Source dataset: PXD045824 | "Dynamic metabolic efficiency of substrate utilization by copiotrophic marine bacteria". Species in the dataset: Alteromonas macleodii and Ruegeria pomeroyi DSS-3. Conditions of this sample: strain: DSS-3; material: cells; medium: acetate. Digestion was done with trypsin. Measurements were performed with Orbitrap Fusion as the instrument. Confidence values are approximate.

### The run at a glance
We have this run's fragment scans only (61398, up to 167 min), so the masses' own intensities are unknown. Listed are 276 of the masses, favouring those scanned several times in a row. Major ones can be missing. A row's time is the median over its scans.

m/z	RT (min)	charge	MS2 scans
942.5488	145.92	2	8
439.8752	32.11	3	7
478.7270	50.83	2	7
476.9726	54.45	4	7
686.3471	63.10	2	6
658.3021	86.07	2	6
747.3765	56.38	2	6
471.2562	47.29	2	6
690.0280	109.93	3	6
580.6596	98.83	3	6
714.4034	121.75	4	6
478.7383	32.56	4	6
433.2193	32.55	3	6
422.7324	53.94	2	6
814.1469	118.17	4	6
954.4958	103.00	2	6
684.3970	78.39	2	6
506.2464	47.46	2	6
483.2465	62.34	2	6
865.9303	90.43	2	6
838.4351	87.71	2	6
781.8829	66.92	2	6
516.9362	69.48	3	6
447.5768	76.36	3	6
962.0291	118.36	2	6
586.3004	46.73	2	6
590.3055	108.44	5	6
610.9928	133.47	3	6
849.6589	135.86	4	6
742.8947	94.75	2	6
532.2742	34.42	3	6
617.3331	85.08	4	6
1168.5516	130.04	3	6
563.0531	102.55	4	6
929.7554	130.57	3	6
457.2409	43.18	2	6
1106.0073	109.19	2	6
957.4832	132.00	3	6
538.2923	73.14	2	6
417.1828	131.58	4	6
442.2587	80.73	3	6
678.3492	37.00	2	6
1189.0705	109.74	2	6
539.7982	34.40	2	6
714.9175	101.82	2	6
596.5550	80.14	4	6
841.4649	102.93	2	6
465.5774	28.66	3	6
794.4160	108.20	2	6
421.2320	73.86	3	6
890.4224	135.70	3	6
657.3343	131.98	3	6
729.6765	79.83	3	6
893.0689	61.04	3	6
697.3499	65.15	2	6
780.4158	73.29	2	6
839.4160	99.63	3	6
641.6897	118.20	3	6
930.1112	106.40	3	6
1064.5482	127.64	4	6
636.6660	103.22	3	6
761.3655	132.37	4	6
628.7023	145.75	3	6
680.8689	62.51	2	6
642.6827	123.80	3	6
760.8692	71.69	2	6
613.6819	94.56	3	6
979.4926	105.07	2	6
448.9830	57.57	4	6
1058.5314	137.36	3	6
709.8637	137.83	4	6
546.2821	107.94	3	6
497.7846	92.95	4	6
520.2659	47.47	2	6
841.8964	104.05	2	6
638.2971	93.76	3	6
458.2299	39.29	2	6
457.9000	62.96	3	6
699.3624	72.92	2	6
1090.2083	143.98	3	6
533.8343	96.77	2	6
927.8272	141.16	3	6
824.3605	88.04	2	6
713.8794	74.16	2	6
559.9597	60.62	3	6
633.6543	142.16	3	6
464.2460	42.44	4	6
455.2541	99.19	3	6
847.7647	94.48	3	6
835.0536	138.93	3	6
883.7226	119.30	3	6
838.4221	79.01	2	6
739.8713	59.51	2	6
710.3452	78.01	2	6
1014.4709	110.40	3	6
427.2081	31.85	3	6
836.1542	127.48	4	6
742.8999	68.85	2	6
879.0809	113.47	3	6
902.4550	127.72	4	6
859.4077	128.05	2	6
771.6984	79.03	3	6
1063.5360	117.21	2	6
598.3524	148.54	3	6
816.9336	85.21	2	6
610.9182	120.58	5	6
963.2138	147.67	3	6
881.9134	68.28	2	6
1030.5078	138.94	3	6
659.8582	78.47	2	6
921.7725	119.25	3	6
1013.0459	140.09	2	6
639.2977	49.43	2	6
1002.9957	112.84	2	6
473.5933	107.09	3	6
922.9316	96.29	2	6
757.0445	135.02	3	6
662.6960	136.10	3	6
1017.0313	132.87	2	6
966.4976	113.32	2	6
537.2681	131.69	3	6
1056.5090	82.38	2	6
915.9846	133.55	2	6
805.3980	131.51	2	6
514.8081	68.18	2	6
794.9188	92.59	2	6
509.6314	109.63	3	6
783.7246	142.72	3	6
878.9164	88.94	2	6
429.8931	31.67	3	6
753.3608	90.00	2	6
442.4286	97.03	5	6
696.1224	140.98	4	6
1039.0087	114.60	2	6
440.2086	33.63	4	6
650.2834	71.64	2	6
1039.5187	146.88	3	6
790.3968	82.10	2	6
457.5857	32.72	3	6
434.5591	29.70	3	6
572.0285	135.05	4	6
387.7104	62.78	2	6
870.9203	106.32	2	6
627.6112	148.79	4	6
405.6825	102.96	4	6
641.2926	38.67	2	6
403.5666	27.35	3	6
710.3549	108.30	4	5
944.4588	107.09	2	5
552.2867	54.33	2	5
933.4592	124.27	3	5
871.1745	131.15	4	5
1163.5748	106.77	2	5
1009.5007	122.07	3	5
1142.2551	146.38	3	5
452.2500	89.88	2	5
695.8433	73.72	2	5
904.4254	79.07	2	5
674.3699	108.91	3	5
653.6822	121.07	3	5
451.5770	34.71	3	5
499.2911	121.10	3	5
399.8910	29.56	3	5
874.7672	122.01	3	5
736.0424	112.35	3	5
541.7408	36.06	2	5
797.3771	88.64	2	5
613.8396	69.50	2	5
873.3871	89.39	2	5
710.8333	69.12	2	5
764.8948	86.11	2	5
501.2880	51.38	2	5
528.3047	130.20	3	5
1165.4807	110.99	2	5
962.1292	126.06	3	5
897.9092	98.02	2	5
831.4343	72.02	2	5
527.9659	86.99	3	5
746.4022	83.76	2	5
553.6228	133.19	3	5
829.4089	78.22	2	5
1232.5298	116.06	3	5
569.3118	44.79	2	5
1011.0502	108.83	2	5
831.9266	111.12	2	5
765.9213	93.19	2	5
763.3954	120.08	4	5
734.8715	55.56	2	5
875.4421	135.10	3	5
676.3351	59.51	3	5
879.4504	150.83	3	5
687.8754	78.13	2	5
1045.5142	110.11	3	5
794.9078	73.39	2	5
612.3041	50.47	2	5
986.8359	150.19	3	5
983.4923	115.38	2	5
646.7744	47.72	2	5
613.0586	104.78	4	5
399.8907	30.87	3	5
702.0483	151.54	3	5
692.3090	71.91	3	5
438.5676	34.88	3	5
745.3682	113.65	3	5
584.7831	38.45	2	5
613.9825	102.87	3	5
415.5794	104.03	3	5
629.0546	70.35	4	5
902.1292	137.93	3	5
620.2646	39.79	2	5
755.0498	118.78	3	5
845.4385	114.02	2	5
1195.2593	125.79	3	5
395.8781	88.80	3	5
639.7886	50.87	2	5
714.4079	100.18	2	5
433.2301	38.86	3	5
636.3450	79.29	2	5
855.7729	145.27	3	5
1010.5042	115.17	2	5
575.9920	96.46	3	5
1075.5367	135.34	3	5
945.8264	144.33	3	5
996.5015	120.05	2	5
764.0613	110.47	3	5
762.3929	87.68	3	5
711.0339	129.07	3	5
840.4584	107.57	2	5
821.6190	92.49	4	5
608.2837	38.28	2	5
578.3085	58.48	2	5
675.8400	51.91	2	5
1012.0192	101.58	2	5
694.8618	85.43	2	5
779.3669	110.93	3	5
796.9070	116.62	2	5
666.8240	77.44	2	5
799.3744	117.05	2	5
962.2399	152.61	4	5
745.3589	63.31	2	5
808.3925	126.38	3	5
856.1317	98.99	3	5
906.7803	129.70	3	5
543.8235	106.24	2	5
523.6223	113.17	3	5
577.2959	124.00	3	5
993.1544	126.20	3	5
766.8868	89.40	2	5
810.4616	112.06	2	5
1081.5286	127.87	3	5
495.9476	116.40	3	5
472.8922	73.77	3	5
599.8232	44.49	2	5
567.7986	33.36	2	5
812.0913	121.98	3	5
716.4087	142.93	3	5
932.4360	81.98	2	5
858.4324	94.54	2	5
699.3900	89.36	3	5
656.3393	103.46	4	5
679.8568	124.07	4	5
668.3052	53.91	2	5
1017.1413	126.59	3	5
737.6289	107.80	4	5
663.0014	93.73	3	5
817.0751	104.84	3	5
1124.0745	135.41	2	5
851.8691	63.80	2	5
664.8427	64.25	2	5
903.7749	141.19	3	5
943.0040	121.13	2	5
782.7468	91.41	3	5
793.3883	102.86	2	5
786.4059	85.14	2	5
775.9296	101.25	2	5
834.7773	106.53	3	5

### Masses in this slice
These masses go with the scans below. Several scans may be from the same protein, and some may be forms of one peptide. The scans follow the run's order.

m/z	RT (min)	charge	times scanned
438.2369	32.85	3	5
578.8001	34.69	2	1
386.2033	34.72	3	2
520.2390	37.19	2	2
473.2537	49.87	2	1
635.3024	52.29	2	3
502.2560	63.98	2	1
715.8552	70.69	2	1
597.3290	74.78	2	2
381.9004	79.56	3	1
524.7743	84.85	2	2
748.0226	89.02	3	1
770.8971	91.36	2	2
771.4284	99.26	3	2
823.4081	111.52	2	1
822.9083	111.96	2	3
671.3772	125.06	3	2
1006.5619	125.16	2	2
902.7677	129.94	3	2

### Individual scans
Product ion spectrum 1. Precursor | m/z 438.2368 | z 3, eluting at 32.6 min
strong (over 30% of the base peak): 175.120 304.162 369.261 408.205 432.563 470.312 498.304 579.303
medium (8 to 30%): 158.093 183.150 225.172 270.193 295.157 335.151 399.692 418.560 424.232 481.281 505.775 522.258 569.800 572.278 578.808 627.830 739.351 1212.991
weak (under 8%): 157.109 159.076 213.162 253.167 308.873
Call: RIVEPEREER
Estimated confidence: 99%
From: DUF4139 domain-containing protein (SPO3713, Q5LM51)
What each peak is: y1-H2O 157.109, y1-NH3 158.093, y1 175.120, internal IV 213.162, b2-NH3 253.167, b2 270.193, y4++ 295.157, y2 304.162, b3 369.261, y6-NH3++ 399.692, y6++ 408.205, precursor-NH3+++ 432.563, a4 470.312, b4-NH3 481.281, b4 498.304, y8++ 522.258, b9++ 569.800, y4-NH3 572.278, y9++ 578.808

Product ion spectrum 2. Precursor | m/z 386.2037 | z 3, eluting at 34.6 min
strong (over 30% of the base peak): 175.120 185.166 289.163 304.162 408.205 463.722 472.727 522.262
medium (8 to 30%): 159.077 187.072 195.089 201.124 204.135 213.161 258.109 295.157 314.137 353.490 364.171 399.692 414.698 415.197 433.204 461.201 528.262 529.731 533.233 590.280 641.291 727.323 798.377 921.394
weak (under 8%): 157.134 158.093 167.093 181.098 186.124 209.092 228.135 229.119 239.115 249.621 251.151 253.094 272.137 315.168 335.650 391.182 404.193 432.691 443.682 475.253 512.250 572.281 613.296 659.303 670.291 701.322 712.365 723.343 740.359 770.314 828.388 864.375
Relative to scan 1, this peptide measures about 156.10 Da lighter. Recurring here: that scan's y1, y2, y4++, y6++ and y8++. Moved by the same mass: scan 1's b3 to 213.161 (b2 here).
Call: IVEPEREER
Estimated confidence: 99%
From: DUF4139 domain-containing protein (SPO3713, Q5LM51)
What each peak is: y1-NH3 158.093, y1 175.120, a2 185.166, internal VE-CO 201.124, b2 213.161, internal VE 229.119, y4++ 295.157, y2 304.162, y6-NH3++ 399.692, y6++ 408.205, y3-H2O 415.197, y3 433.204, y7-H2O++ 463.722, y7++ 472.727, internal EPER 512.250, y8++ 522.262, y4-NH3 572.281, internal PEREE 641.291, y5-NH3 701.322, y6-NH3 798.377

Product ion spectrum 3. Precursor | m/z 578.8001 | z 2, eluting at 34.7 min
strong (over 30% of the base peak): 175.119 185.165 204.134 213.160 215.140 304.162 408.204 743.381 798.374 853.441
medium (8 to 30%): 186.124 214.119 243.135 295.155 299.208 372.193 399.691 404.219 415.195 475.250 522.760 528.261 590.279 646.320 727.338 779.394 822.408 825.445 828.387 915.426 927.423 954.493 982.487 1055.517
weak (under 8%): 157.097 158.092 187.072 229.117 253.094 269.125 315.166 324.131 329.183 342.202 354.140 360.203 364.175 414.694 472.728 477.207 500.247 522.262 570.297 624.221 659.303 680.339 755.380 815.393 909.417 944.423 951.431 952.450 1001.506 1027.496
Same neutral mass as scan 2, at another charge and at about the same time. Recurring here: scan 2's b2, y1, y2, y4++, y6++, y7++ and y8++.
Call: IVEPEREER
Estimated confidence: 99%
From: DUF4139 domain-containing protein (SPO3713, Q5LM51)
What each peak is: y1-NH3 158.092, y1 175.119, a2 185.165, b2 213.160, internal VE 229.117, y4++ 295.155, y2 304.162, b3 342.202, y6-NH3++ 399.691, y6++ 408.204, y3-H2O 415.195, y7++ 472.728, y8++ 522.262, precursor-NH3++ 570.297, y6-NH3 798.374, y6 815.393, a7 825.445, b7 853.441, y7-NH3 927.423, a8 954.493, b8 982.487

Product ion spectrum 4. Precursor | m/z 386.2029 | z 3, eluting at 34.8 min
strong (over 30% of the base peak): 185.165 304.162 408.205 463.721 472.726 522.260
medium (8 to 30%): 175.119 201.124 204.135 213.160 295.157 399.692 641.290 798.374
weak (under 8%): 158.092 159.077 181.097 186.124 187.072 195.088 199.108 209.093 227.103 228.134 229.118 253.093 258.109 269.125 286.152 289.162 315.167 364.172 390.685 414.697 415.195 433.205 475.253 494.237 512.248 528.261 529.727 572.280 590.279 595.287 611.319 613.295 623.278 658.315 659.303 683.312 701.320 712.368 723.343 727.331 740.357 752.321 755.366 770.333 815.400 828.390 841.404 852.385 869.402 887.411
Same neutral mass as scan 3, in a different charge state and at about the same time. The peaks in common include that scan's b2, y1, y2, y4++, y6, y6++, y7++ and y8++.
Call: IVEPEREER
Estimated confidence: 99%
From: DUF4139 domain-containing protein (SPO3713, Q5LM51)
What each peak is: y1-NH3 158.092, y1 175.119, a2 185.165, internal EP-CO 199.108, internal VE-CO 201.124, internal EP-H2O 209.093, b2 213.160, internal EP 227.103, internal VE 229.118, y2-H2O 286.152, y4++ 295.157, y2 304.162, y6-NH3++ 399.692, y6++ 408.205, y3-H2O 415.195, y3 433.205, y7-H2O++ 463.721, y7++ 472.726, internal EPER 512.248, y8++ 522.260, y4-NH3 572.280, internal PEREE 641.290, y5-NH3 701.320, y6-NH3 798.374, y6 815.400

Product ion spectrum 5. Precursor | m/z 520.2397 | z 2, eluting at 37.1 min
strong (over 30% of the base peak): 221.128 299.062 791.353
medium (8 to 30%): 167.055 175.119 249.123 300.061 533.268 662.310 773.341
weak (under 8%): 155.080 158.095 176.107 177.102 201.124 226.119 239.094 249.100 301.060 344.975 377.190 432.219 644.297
Call: TFEETQER
Estimated confidence: 99%
From: Transcriptional regulator, LysR family (SPO3779, Q5LLY6)
What each peak is: y1-NH3 158.095, y1 175.119, a2 221.128, b2 249.123, y3 432.219, y4 533.268, y5-H2O 644.297, y5 662.310, y6-H2O 773.341, y6 791.353

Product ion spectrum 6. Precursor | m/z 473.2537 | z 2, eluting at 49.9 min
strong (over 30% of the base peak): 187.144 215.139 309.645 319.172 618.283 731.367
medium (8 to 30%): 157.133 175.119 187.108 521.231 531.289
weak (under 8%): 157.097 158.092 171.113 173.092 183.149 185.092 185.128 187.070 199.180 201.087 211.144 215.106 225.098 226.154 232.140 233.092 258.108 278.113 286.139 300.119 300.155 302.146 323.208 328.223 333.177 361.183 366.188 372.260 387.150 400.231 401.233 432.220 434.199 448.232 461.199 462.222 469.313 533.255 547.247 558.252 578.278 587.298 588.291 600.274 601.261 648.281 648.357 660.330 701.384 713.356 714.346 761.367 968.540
Call: TILPSDSGR
Estimated confidence: 99%
From: DUF4139 domain-containing protein (SPO3713, Q5LM51)
What each peak is: internal PS-CO 157.097, y1-NH3 158.092, y1 175.119, internal LP-CO 183.149, internal PS 185.092, a2 187.144, internal LP 211.144, b2 215.139, y2 232.140, internal PSD 300.119, y3-NH3 302.146, y6++ 309.645, y3 319.172, b3 328.223, y7++ 366.188, internal PSDS 387.150, y4 434.199, y5 521.231, y6-H2O 600.274, y6-NH3 601.261, y6 618.283, y7-H2O 713.356, y7-NH3 714.346, y7 731.367
Looks chimeric with: ALIDAEGEK (2+, m/z 473.25): b2 185.128, y3 333.177, y4 462.222, y5 533.255, y6 648.281, y7 761.367

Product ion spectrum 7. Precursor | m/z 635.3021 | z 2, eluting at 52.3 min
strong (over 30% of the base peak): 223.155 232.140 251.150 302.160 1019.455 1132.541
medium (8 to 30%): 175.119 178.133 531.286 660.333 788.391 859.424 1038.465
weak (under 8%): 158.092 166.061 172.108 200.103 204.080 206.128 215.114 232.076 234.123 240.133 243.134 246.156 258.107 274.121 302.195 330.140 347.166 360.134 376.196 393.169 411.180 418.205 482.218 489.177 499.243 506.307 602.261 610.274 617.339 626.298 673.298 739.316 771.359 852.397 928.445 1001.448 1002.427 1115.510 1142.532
Call: HLC(+57.02)AQELADGR
Estimated confidence: 99%
From: Transcriptional regulator, LysR family (SPO3779, Q5LLY6)
What each peak is: y1-NH3 158.092, internal AQ-CO 172.108, y1 175.119, internal AQ 200.103, internal C(+57.02)A-CO 204.080, y2-NH3 215.114, a2 223.155, internal C(+57.02)A 232.076, y2 232.140, internal EL 243.134, b2 251.150, internal QE 258.107, internal LC(+57.02) 274.121, y3-NH3 330.140, y3 347.166, internal C(+57.02)AQ 360.134, b3-H2O 393.169, b3 411.180, y4 418.205, b4 482.218, internal C(+57.02)AQE 489.177, y5 531.286, b5 610.274, precursor-H2O++ 626.298, y6 660.333, b6 739.316, y7-NH3 771.359, y7 788.391, b7 852.397, y8 859.424, y9-H2O 1001.448, y9-NH3 1002.427, y9 1019.455, b9 1038.465, y10-NH3 1115.510, y10 1132.541

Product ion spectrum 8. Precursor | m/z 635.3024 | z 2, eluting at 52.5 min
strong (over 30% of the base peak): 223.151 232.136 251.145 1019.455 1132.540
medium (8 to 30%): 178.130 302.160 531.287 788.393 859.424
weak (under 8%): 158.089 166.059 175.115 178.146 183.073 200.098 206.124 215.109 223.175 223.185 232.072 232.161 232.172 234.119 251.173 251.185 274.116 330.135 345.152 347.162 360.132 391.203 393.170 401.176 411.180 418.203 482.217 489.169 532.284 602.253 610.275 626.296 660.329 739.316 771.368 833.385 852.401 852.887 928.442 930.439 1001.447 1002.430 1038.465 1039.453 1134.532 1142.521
The same precursor as scan 7 and at about the same time. Shared peaks include scan 7's b9, y4, y5, y6, y7, y8, y9 and y10.
Call: HLC(+57.02)AQELADGR
Estimated confidence: 99%
From: Transcriptional regulator, LysR family (SPO3779, Q5LLY6)
What each peak is: internal C(+57.02)A 232.072, internal C(+57.02)AQ 360.132, b3-H2O 393.170, y4-NH3 401.176, b3 411.180, y4 418.203, b4 482.217, y5 531.287, b5 610.275, precursor-H2O++ 626.296, y6 660.329, b6 739.316, y7-NH3 771.368, y7 788.393, b7 852.401, y8 859.424, y9-H2O 1001.447, y9-NH3 1002.430, y9 1019.455, b9 1038.465, y10 1132.540

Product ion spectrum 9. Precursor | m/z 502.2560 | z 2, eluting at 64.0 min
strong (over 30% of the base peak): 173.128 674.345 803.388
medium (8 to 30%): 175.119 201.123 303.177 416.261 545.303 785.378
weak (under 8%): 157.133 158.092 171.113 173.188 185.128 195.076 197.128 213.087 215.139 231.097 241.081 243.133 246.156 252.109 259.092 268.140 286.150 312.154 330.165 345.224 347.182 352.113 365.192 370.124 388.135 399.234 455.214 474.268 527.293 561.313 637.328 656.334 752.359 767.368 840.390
Call: SLEEEIGAR
Estimated confidence: 99%
From: Transcriptional regulator, LysR family (SPO3779, Q5LLY6)
What each peak is: y1-NH3 158.092, internal IG 171.113, a2 173.128, y1 175.119, b2 201.123, internal LE-CO 215.139, internal EE-CO 231.097, internal EE-H2O 241.081, internal LE 243.133, y2 246.156, internal EE 259.092, y3-NH3 286.150, y3 303.177, b3-H2O 312.154, b3 330.165, internal EEE-H2O 370.124, internal EEE 388.135, y4-NH3 399.234, y4 416.261, y5-H2O 527.293, y5 545.303, y6-H2O 656.334, y6 674.345, y7-H2O 785.378, y7 803.388

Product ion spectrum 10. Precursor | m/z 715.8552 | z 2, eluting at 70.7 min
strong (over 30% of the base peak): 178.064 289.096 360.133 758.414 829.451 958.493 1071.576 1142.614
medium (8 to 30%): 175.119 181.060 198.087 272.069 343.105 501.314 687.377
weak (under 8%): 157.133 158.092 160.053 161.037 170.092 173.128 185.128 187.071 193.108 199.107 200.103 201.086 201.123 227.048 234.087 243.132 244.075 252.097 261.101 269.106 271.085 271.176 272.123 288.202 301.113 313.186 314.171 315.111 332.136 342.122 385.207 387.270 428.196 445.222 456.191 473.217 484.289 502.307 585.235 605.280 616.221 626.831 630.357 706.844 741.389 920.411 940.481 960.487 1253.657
Call: C(+57.02)QAIEAAGENVIR
Estimated confidence: 99%
From: Transcriptional regulator, LysR family (SPO3779, Q5LLY6)
What each peak is: internal AI-CO 157.133, y1-NH3 158.092, y1 175.119, internal AI 185.128, internal GE 187.071, internal QA 200.103, internal EA 201.086, internal IE 243.132, a2 261.101, b2-H2O 271.085, y2-NH3 271.176, b2-NH3 272.069, internal EAA 272.123, y2 288.202, b2 289.096, internal GEN 301.113, internal QAI 313.186, internal AIE 314.171, a3 332.136, b3-H2O 342.122, b3-NH3 343.105, b3 360.133, internal AIEA 385.207, y3 387.270, a4 445.222, b4-NH3 456.191, b4 473.217, y4-NH3 484.289, y4 501.314, b5-NH3 585.235, y12-H2O++ 626.831, y5 630.357, y6 687.377, precursor-H2O++ 706.844, y7-NH3 741.389, y7 758.414, y8 829.451, y9-H2O 940.481, y9 958.493, y10 1071.576, y11 1142.614

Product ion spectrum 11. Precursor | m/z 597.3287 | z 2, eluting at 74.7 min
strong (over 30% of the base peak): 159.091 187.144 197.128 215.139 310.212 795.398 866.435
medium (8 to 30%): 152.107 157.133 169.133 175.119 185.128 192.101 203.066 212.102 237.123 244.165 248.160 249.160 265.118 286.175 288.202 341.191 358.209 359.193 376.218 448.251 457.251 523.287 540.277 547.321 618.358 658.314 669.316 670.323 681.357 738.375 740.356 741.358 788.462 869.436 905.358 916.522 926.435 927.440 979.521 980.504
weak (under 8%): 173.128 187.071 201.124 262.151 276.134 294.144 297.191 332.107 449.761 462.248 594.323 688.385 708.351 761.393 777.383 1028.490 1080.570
Call: LTLAGGSAFQTK
Estimated confidence: 99%
From: Transcriptional regulator, LysR family (SPO3779, Q5LLY6)
What each peak is: internal LA-CO 157.133, internal LA 185.128, a2 187.144, b2-H2O 197.128, b2 215.139, y2 248.160, internal FQ 276.134, internal TLA 286.175, b3-H2O 310.212, y3-H2O 358.209, y3-NH3 359.193, y3 376.218, y4 523.287, y5 594.323, y6 681.357, y7 738.375, y8-H2O 777.383, y8 795.398, y9 866.435, y10 979.521, y11 1080.570
Looks chimeric with: YTWAETYTR (2+, m/z 595.78): y1 175.119, b2 265.118, y4 540.277, y5 669.316, y6 740.356, y7 926.435

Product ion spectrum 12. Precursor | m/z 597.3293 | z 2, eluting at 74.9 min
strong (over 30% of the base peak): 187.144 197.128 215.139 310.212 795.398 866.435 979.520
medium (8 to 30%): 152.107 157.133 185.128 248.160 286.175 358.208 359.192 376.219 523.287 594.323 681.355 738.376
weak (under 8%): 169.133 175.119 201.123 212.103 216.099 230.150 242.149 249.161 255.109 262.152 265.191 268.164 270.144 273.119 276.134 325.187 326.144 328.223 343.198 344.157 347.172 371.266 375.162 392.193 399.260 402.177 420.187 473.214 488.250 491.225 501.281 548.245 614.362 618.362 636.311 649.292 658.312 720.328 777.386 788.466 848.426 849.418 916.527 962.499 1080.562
The same precursor as scan 11 and at about the same time. Shared peaks include that scan's y4, y5, y6, y7, y8, y9, y10 and y11.
Call: LTLAGGSAFQTK
Estimated confidence: 99%
From: Transcriptional regulator, LysR family (SPO3779, Q5LLY6)
What each peak is: internal LA-CO 157.133, internal LA 185.128, a2 187.144, b2-H2O 197.128, b2 215.139, internal GSA 216.099, y2-H2O 230.150, internal LAG 242.149, y2 248.160, internal TLA-H2O 268.164, internal AGGS 273.119, internal FQ 276.134, internal TLA 286.175, b3-H2O 310.212, b3 328.223, internal TLAG 343.198, internal AFQ 347.172, y3-H2O 358.208, y3-NH3 359.192, a4 371.266, y3 376.219, b4 399.260, y4 523.287, y5 594.323, y6 681.355, y7 738.376, y8-H2O 777.386, y8 795.398, y9-H2O 848.426, y9 866.435, y10-NH3 962.499, y10 979.520, y11 1080.562

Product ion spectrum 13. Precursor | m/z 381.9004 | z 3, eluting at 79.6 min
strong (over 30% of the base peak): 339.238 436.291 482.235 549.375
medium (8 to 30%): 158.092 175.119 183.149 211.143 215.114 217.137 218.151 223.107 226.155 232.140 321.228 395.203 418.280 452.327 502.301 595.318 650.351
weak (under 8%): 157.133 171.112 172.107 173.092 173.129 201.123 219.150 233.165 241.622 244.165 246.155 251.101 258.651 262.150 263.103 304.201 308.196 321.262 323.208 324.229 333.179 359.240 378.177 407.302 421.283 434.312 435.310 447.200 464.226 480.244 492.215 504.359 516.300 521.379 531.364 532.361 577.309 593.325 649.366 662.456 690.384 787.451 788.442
Call: KPLPLLSYGR
Estimated confidence: 99%
From: Transcriptional regulator, LysR family (SPO3779, Q5LLY6)
What each peak is: y1-NH3 158.092, internal LS-CO 173.129, y1 175.119, internal PL-CO 183.149, internal LS 201.123, internal PL 211.143, y2-NH3 215.114, internal SY-CO 223.107, b2 226.155, y2 232.140, y4++ 241.622, internal SY 251.101, internal PLP 308.196, b3-H2O 321.228, internal LPL 324.229, b3 339.238, y3-NH3 378.177, y3 395.203, b4-H2O 418.280, internal PLPL 421.283, b4 436.291, y4-H2O 464.226, y4 482.235, a5 521.379, b5-H2O 531.364, b5 549.375, y5-H2O 577.309, y5 595.318, b6 662.456, y7-H2O 787.451

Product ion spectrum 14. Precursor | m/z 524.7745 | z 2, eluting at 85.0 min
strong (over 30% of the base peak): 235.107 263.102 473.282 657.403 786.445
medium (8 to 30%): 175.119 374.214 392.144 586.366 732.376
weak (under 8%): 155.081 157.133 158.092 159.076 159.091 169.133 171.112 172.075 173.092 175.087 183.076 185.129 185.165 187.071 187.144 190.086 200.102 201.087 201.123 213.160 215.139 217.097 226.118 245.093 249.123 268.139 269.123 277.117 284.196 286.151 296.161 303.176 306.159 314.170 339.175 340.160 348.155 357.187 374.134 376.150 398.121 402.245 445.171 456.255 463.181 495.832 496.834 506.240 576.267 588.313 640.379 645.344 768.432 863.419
Call: DFEALVAQR
Estimated confidence: 99%
From: Transcriptional regulator, LysR family (SPO3779, Q5LLY6)
What each peak is: internal AL-CO 157.133, y1-NH3 158.092, internal VA 171.112, internal EA-CO 173.092, y1 175.119, internal EA-H2O 183.076, internal AL 185.129, internal LV-CO 185.165, internal AQ 200.102, internal EA 201.087, internal LV 213.160, a2 235.107, b2-H2O 245.093, internal FE-CO 249.123, b2 263.102, internal FE 277.117, internal ALV 284.196, y2-NH3 286.151, internal EAL-H2O 296.161, y2 303.176, internal EAL 314.170, internal FEA 348.155, y3-NH3 357.187, b3-H2O 374.134, y3 374.214, b3 392.144, b4-H2O 445.171, y4-NH3 456.255, b4 463.181, y4 473.282, b5 576.267, y5 586.366, y6-NH3 640.379, y6 657.403, y7-H2O 768.432, y7 786.445
Looks chimeric with: DAMSGWNLR (2+, m/z 525.24): b2 187.071, y3 402.245, y5 645.344, y6 732.376, y7 863.419

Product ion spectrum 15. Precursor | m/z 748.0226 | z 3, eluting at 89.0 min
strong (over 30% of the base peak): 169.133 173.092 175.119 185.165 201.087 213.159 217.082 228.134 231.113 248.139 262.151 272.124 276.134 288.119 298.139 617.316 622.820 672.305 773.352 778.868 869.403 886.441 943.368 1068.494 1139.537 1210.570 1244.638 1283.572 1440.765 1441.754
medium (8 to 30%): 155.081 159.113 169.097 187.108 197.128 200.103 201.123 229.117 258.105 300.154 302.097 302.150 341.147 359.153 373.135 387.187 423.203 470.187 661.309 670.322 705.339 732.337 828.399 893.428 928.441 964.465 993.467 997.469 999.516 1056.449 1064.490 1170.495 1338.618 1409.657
Call: VSEAAEVFAQAAAQHDSHAFR
Estimated confidence: 99%
From: DUF4139 domain-containing protein (SPO3713, Q5LM51)
What each peak is: a2 159.113, b2-H2O 169.097, y1 175.119, b2 187.108, internal EAA 272.124, internal SEA 288.119, b3-H2O 298.139, y5-H2O++ 300.154, internal SEAA 359.153, b4 387.187, y5 617.316, y12-NH3++ 661.309, y13++ 705.339, y6 732.337, y14++ 778.868, y15++ 828.399, y7 869.403, b9-H2O 886.441, y17++ 928.441, y8 997.469, y9 1068.494, y10 1139.537, y11 1210.570, y12 1338.618, y13 1409.657

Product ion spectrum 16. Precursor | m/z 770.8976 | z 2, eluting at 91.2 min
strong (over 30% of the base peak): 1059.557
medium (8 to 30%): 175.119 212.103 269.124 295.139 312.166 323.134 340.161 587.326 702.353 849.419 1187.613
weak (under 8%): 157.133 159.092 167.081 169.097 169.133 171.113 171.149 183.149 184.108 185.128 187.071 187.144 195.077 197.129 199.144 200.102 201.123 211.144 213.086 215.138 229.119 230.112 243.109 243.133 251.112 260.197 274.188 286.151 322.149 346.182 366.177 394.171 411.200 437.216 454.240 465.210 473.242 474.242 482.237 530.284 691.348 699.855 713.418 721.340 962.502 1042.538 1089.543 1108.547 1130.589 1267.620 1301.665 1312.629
Call: AAPNGAPLFDLQGNR
Estimated confidence: 99%
From: Transcriptional regulator, LysR family (SPO3779, Q5LLY6)
What each peak is: internal AP 169.097, y1 175.119, internal PL-CO 183.149, internal PN-CO 184.108, internal DL-CO 201.123, internal PL 211.144, internal PN 212.103, internal DL 229.119, internal NGA 243.109, internal PNG 269.124, internal APNG 340.161, y3 346.182, b5-NH3 394.171, b5 411.200, internal PNGAP 437.216, a6 454.240, b6-NH3 465.210, y8-NH3++ 473.242, y4 474.242, b6 482.237, y9++ 530.284, y5 587.326, y13-NH3++ 691.348, y13++ 699.855, y6 702.353, y7 849.419, y8 962.502, y9-NH3 1042.538, y9 1059.557, y10 1130.589, y11 1187.613, y12 1301.665

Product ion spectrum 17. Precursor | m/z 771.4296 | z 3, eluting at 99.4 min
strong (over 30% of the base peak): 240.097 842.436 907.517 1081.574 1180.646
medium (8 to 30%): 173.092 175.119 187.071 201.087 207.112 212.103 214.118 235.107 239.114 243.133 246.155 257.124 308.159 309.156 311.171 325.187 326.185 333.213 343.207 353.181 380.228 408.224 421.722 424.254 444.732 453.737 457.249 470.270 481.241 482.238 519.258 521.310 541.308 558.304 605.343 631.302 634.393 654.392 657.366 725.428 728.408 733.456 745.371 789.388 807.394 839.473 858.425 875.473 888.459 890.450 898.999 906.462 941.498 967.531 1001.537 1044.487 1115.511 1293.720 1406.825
Call: QQIEPPNVLIVNQNALAHSVK
Estimated confidence: 99%
From: Transcriptional regulator, LysR family (SPO3779, Q5LLY6)
What each peak is: internal PN 212.103, internal NV 214.118, b2-H2O 239.114, b2-NH3 240.097, internal IE 243.133, b2 257.124, internal PPN 309.156, internal PNV 311.171, y3 333.213, b3-NH3 353.181, internal PPNV 408.224, internal PNVL 424.254, y4 470.270, b4-H2O 481.241, internal PPNVL 521.310, y5 541.308, internal PPNVLI 634.393, y6 654.392, y7 725.428, b7-H2O 789.388, b7 807.394, y8 839.473, b8-H2O 888.459, y17-NH3++ 898.999, b8 906.462, y17++ 907.517, y9 967.531, b9-H2O 1001.537, y10 1081.574, y11 1180.646, y12 1293.720
Looks chimeric with: AYIGGQWVDGDNGTFAVTNPAR (3+, m/z 770.37): y1 175.119, b2 235.107, y2 246.155, y3 343.207, y4 457.249, y6 657.366, y7 728.408, y8 875.473

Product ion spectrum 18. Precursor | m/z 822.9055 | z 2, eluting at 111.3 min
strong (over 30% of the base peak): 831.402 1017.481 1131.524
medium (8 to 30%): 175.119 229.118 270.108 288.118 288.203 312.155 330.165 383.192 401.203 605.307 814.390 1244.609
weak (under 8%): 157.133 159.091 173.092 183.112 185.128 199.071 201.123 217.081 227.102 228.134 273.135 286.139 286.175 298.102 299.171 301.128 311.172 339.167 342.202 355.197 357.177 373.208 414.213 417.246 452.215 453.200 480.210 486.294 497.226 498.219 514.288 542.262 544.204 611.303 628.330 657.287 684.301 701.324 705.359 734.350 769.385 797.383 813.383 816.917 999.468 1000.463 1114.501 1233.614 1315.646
Call: LDTAINWPEGMELR
Estimated confidence: 99%
From: DUF4139 domain-containing protein (SPO3713, Q5LM51)
What each peak is: internal AI-CO 157.133, imm(W) 159.091, internal TA 173.092, y1 175.119, internal AI 185.128, internal DT-H2O 199.071, a2 201.123, internal DT 217.081, internal PE 227.102, internal IN 228.134, b2 229.118, internal DTA-H2O 270.108, internal NW-CO 273.135, internal TAI 286.175, internal DTA 288.118, y2 288.203, internal AIN 299.171, internal NW 301.128, b3-H2O 312.155, b3 330.165, a4 373.208, b4-H2O 383.192, b4 401.203, internal INW 414.213, y3 417.246, a5 486.294, b5 514.288, internal PEGME 544.204, y5 605.307, b6-NH3 611.303, b6 628.330, internal PEGMEL 657.287, y6 734.350, b7-NH3 797.383, precursor-NH3++ 814.390, y7 831.402, y8-H2O 999.468, y8-NH3 1000.463, y8 1017.481, y9-NH3 1114.501, y9 1131.524, y10 1244.609, y11 1315.646

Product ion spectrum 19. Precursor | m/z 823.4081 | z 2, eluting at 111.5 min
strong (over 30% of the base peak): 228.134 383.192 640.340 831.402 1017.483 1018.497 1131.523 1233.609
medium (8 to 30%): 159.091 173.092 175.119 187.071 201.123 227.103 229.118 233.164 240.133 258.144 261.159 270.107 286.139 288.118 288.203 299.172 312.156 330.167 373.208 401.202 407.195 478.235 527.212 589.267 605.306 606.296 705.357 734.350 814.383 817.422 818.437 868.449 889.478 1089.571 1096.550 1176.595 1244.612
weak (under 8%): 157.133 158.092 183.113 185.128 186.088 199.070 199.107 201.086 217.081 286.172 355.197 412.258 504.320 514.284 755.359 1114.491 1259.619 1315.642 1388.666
Call: LDTAINWPEGMELR as its M+1 isotope
Estimated confidence: 99%
From: DUF4139 domain-containing protein (SPO3713, Q5LM51)
What each peak is: internal AI-CO 157.133, y1-NH3 158.092, imm(W) 159.091, internal TA 173.092, y1 175.119, internal AI 185.128, internal EG 187.071, internal DT-H2O 199.070, internal PE-CO 199.107, a2 201.123, internal DT 217.081, internal PE 227.103, internal IN 228.134, b2 229.118, internal DTA-H2O 270.107, internal DTA 288.118, y2 288.203, internal AIN 299.172, b3-H2O 312.156, b3 330.167, a4 373.208, b4-H2O 383.192, b4 401.202, y7-H2O++ 407.195, b5 514.284, y5 605.306, y6 734.350, y7 831.402, y8 1017.483, y9-NH3 1114.491, y9 1131.523, y10 1244.612, y11 1315.642

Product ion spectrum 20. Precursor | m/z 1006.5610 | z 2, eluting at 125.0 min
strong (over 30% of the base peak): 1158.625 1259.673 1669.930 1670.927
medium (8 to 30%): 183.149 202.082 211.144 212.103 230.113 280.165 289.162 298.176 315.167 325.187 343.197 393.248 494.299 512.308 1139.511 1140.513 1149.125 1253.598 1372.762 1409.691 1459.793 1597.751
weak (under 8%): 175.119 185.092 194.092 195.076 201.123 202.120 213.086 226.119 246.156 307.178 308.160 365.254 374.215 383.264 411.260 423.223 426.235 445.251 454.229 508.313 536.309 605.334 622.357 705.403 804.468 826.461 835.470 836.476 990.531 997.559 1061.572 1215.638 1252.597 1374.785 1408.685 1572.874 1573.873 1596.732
Call: QTLPLSLTPAGEVFLAQAR
Estimated confidence: 99%
From: Transcriptional regulator, LysR family (SPO3779, Q5LLY6)
What each peak is: y1 175.119, internal LP-CO 183.149, internal LS 201.123, a2 202.120, internal LP 211.144, b2-H2O 212.103, b2-NH3 213.086, internal PAG 226.119, b2 230.113, y2 246.156, internal PLS-H2O 280.165, internal PLS 298.176, b3-H2O 325.187, b3 343.197, y3 374.215, internal LPLS 411.260, b4-NH3 423.223, y4 445.251, internal PAGEV 454.229, internal PLSLT 512.308, b5-NH3 536.309, b6-H2O 622.357, y6 705.403, y7 804.468, y16-H2O++ 826.461, y16++ 835.470, y9 990.531, precursor-H2O++ 997.559, y10 1061.572, y11 1158.625, y12 1259.673, y13 1372.762, y14 1459.793, y15 1572.874, y15 isotope 1573.873, y16 1669.930, y16 isotope 1670.927
Looks chimeric with: SNLVGMGVIPFEFTGGDNR (2+, m/z 1005.49): b2 202.082, y2 289.162, b3 315.167, y10 1139.511, y11 1252.597, y13 1408.685

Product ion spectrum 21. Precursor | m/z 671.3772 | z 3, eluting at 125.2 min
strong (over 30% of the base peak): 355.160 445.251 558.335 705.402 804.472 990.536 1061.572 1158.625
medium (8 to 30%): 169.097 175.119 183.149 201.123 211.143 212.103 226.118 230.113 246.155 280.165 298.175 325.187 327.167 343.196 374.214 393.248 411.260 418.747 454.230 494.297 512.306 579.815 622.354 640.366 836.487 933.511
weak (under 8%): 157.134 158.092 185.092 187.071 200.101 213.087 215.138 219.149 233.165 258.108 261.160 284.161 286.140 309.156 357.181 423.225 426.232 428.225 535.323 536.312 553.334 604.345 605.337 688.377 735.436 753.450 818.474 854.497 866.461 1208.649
The same neutral mass as scan 20, at another charge and at about the same time. Shared peaks include scan 20's y2, y3, y4, y6, y7, y9, y10 and y11.
Call: QTLPLSLTPAGEVFLAQAR
Estimated confidence: 99%
From: Transcriptional regulator, LysR family (SPO3779, Q5LLY6)
What each peak is: y1-NH3 158.092, internal PA 169.097, y1 175.119, internal LP-CO 183.149, internal GE 187.071, internal AQ 200.101, internal LS 201.123, internal LP 211.143, b2-H2O 212.103, b2-NH3 213.087, internal TL 215.138, internal PAG 226.118, b2 230.113, internal FL-CO 233.165, y2 246.155, internal AGE 258.108, internal FL 261.160, internal PLS-H2O 280.165, internal GEV 286.140, internal PLS 298.175, b3-H2O 325.187, internal TPAG 327.167, b3 343.196, internal PAGE 355.160, y3 374.214, internal LPLS 411.260, b4-NH3 423.225, y4-NH3 428.225, y4 445.251, internal PAGEV 454.230, internal PLSLT 512.306, b5-H2O 535.323, b5-NH3 536.312, b5 553.334, y5 558.335, y11++ 579.815, b6-H2O 622.354, b6 640.366, y6-NH3 688.377, y6 705.402, b7-H2O 735.436, b7 753.450, y7 804.472, b8-H2O 836.487, b8 854.497, y8 933.511, y9 990.536, y10 1061.572, y11 1158.625, b12 1208.649

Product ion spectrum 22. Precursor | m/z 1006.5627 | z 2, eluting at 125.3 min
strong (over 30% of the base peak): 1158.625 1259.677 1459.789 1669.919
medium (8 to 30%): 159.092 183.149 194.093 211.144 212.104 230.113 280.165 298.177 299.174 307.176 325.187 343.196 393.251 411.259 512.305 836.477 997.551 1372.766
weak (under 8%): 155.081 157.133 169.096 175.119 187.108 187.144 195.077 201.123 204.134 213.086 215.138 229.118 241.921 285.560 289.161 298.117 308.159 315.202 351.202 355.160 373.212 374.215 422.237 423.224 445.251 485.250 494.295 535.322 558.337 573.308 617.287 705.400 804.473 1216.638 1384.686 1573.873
The same neutral mass as scan 21, in a different charge state and at about the same time. The peaks in common include that scan's b3, y1, y3, y4, y5, y6, y7 and y11.
Call: QTLPLSLTPAGEVFLAQAR
Estimated confidence: 99%
From: Transcriptional regulator, LysR family (SPO3779, Q5LLY6)
What each peak is: internal PA 169.096, y1 175.119, internal LP-CO 183.149, internal TL-CO 187.144, internal LS 201.123, internal LP 211.144, b2-H2O 212.104, b2-NH3 213.086, internal TL 215.138, internal EV 229.118, b2 230.113, internal PLS-H2O 280.165, internal PLS 298.177, a3 315.202, b3-H2O 325.187, b3 343.196, internal PAGE 355.160, y3 374.215, internal LPLS 411.259, b4-H2O 422.237, b4-NH3 423.224, y4 445.251, internal PLSLT 512.305, b5-H2O 535.322, y5 558.337, y6 705.400, y7 804.473, b8-H2O 836.477, precursor-H2O++ 997.551, y11 1158.625, y12 1259.677, y13 1372.766, y14 1459.789, y16 1669.919

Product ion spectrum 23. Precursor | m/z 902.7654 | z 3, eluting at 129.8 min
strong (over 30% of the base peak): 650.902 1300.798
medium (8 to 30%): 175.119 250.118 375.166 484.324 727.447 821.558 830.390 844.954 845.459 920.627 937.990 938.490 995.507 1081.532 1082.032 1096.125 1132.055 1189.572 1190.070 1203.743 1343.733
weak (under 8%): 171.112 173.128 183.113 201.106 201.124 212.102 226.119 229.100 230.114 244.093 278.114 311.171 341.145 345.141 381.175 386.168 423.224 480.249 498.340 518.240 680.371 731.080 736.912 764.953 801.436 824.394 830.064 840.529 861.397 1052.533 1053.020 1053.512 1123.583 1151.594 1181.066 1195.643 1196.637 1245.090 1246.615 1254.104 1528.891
Call: VTQDTGDDWSEIALSISTLRPMDR
Estimated confidence: 90%
From: DUF4139 domain-containing protein (SPO3713, Q5LM51)
What each peak is: a2 173.128, y1 175.119, b2-H2O 183.113, b2 201.124, b3-H2O 311.171, internal TQD 345.141, y4 518.240, y12++ 680.371, y13++ 736.912, y14++ 801.436, y15++ 844.954, y15++ isotope 845.459, y16++ 937.990, y16++ isotope 938.490, y17++ 995.507, y18++ 1053.020, y19++ 1081.532, y19++ isotope 1082.032, y20++ 1132.055, y21-NH3++ 1181.066, y21++ 1189.572, y21++ isotope 1190.070, y22-NH3++ 1245.090

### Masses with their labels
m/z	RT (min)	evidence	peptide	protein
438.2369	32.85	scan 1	RIVEPEREER	DUF4139 domain-containing protein (Q5LM51)
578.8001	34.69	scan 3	IVEPEREER	DUF4139 domain-containing protein (Q5LM51)
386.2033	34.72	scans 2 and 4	IVEPEREER	DUF4139 domain-containing protein (Q5LM51)
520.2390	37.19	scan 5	TFEETQER	Transcriptional regulator, LysR family (Q5LLY6)
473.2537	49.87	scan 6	TILPSDSGR	DUF4139 domain-containing protein (Q5LM51)
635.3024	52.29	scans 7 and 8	HLC(+57.02)AQELADGR	Transcriptional regulator, LysR family (Q5LLY6)
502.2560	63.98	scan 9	SLEEEIGAR	Transcriptional regulator, LysR family (Q5LLY6)
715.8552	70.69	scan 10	C(+57.02)QAIEAAGENVIR	Transcriptional regulator, LysR family (Q5LLY6)
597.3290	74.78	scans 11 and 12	LTLAGGSAFQTK	Transcriptional regulator, LysR family (Q5LLY6)
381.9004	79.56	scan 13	KPLPLLSYGR	Transcriptional regulator, LysR family (Q5LLY6)
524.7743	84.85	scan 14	DFEALVAQR	Transcriptional regulator, LysR family (Q5LLY6)
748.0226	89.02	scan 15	VSEAAEVFAQAAAQHDSHAFR	DUF4139 domain-containing protein (Q5LM51)
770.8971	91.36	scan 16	AAPNGAPLFDLQGNR	Transcriptional regulator, LysR family (Q5LLY6)
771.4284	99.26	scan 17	QQIEPPNVLIVNQNALAHSVK	Transcriptional regulator, LysR family (Q5LLY6)
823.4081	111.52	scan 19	LDTAINWPEGMELR as its M+1 isotope	DUF4139 domain-containing protein (Q5LM51)
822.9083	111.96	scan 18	LDTAINWPEGMELR	DUF4139 domain-containing protein (Q5LM51)
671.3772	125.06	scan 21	QTLPLSLTPAGEVFLAQAR	Transcriptional regulator, LysR family (Q5LLY6)
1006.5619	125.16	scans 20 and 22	QTLPLSLTPAGEVFLAQAR	Transcriptional regulator, LysR family (Q5LLY6)
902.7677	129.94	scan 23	VTQDTGDDWSEIALSISTLRPMDR	DUF4139 domain-containing protein (Q5LM51)

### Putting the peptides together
- Scans 1, 2, 3, 4, 6, 15, 18, 19 and 23: 6 peptides of DUF4139 domain-containing protein (SPO3713, Q5LM51). These scans cover residues 278-301, 313-322, 377-397, 408-416 and 541-554 of its 554 residues.
- Scans 5, 7, 8, 9, 10, 11, 12, 13, 14, 16, 17, 20, 21 and 22: 10 peptides of Transcriptional regulator, LysR family (SPO3779, Q5LLY6). These scans cover residues 8-16, 38-46, 51-69, 74-94, 180-194, 196-205, 219-239 and 254-276 of its 302 residues.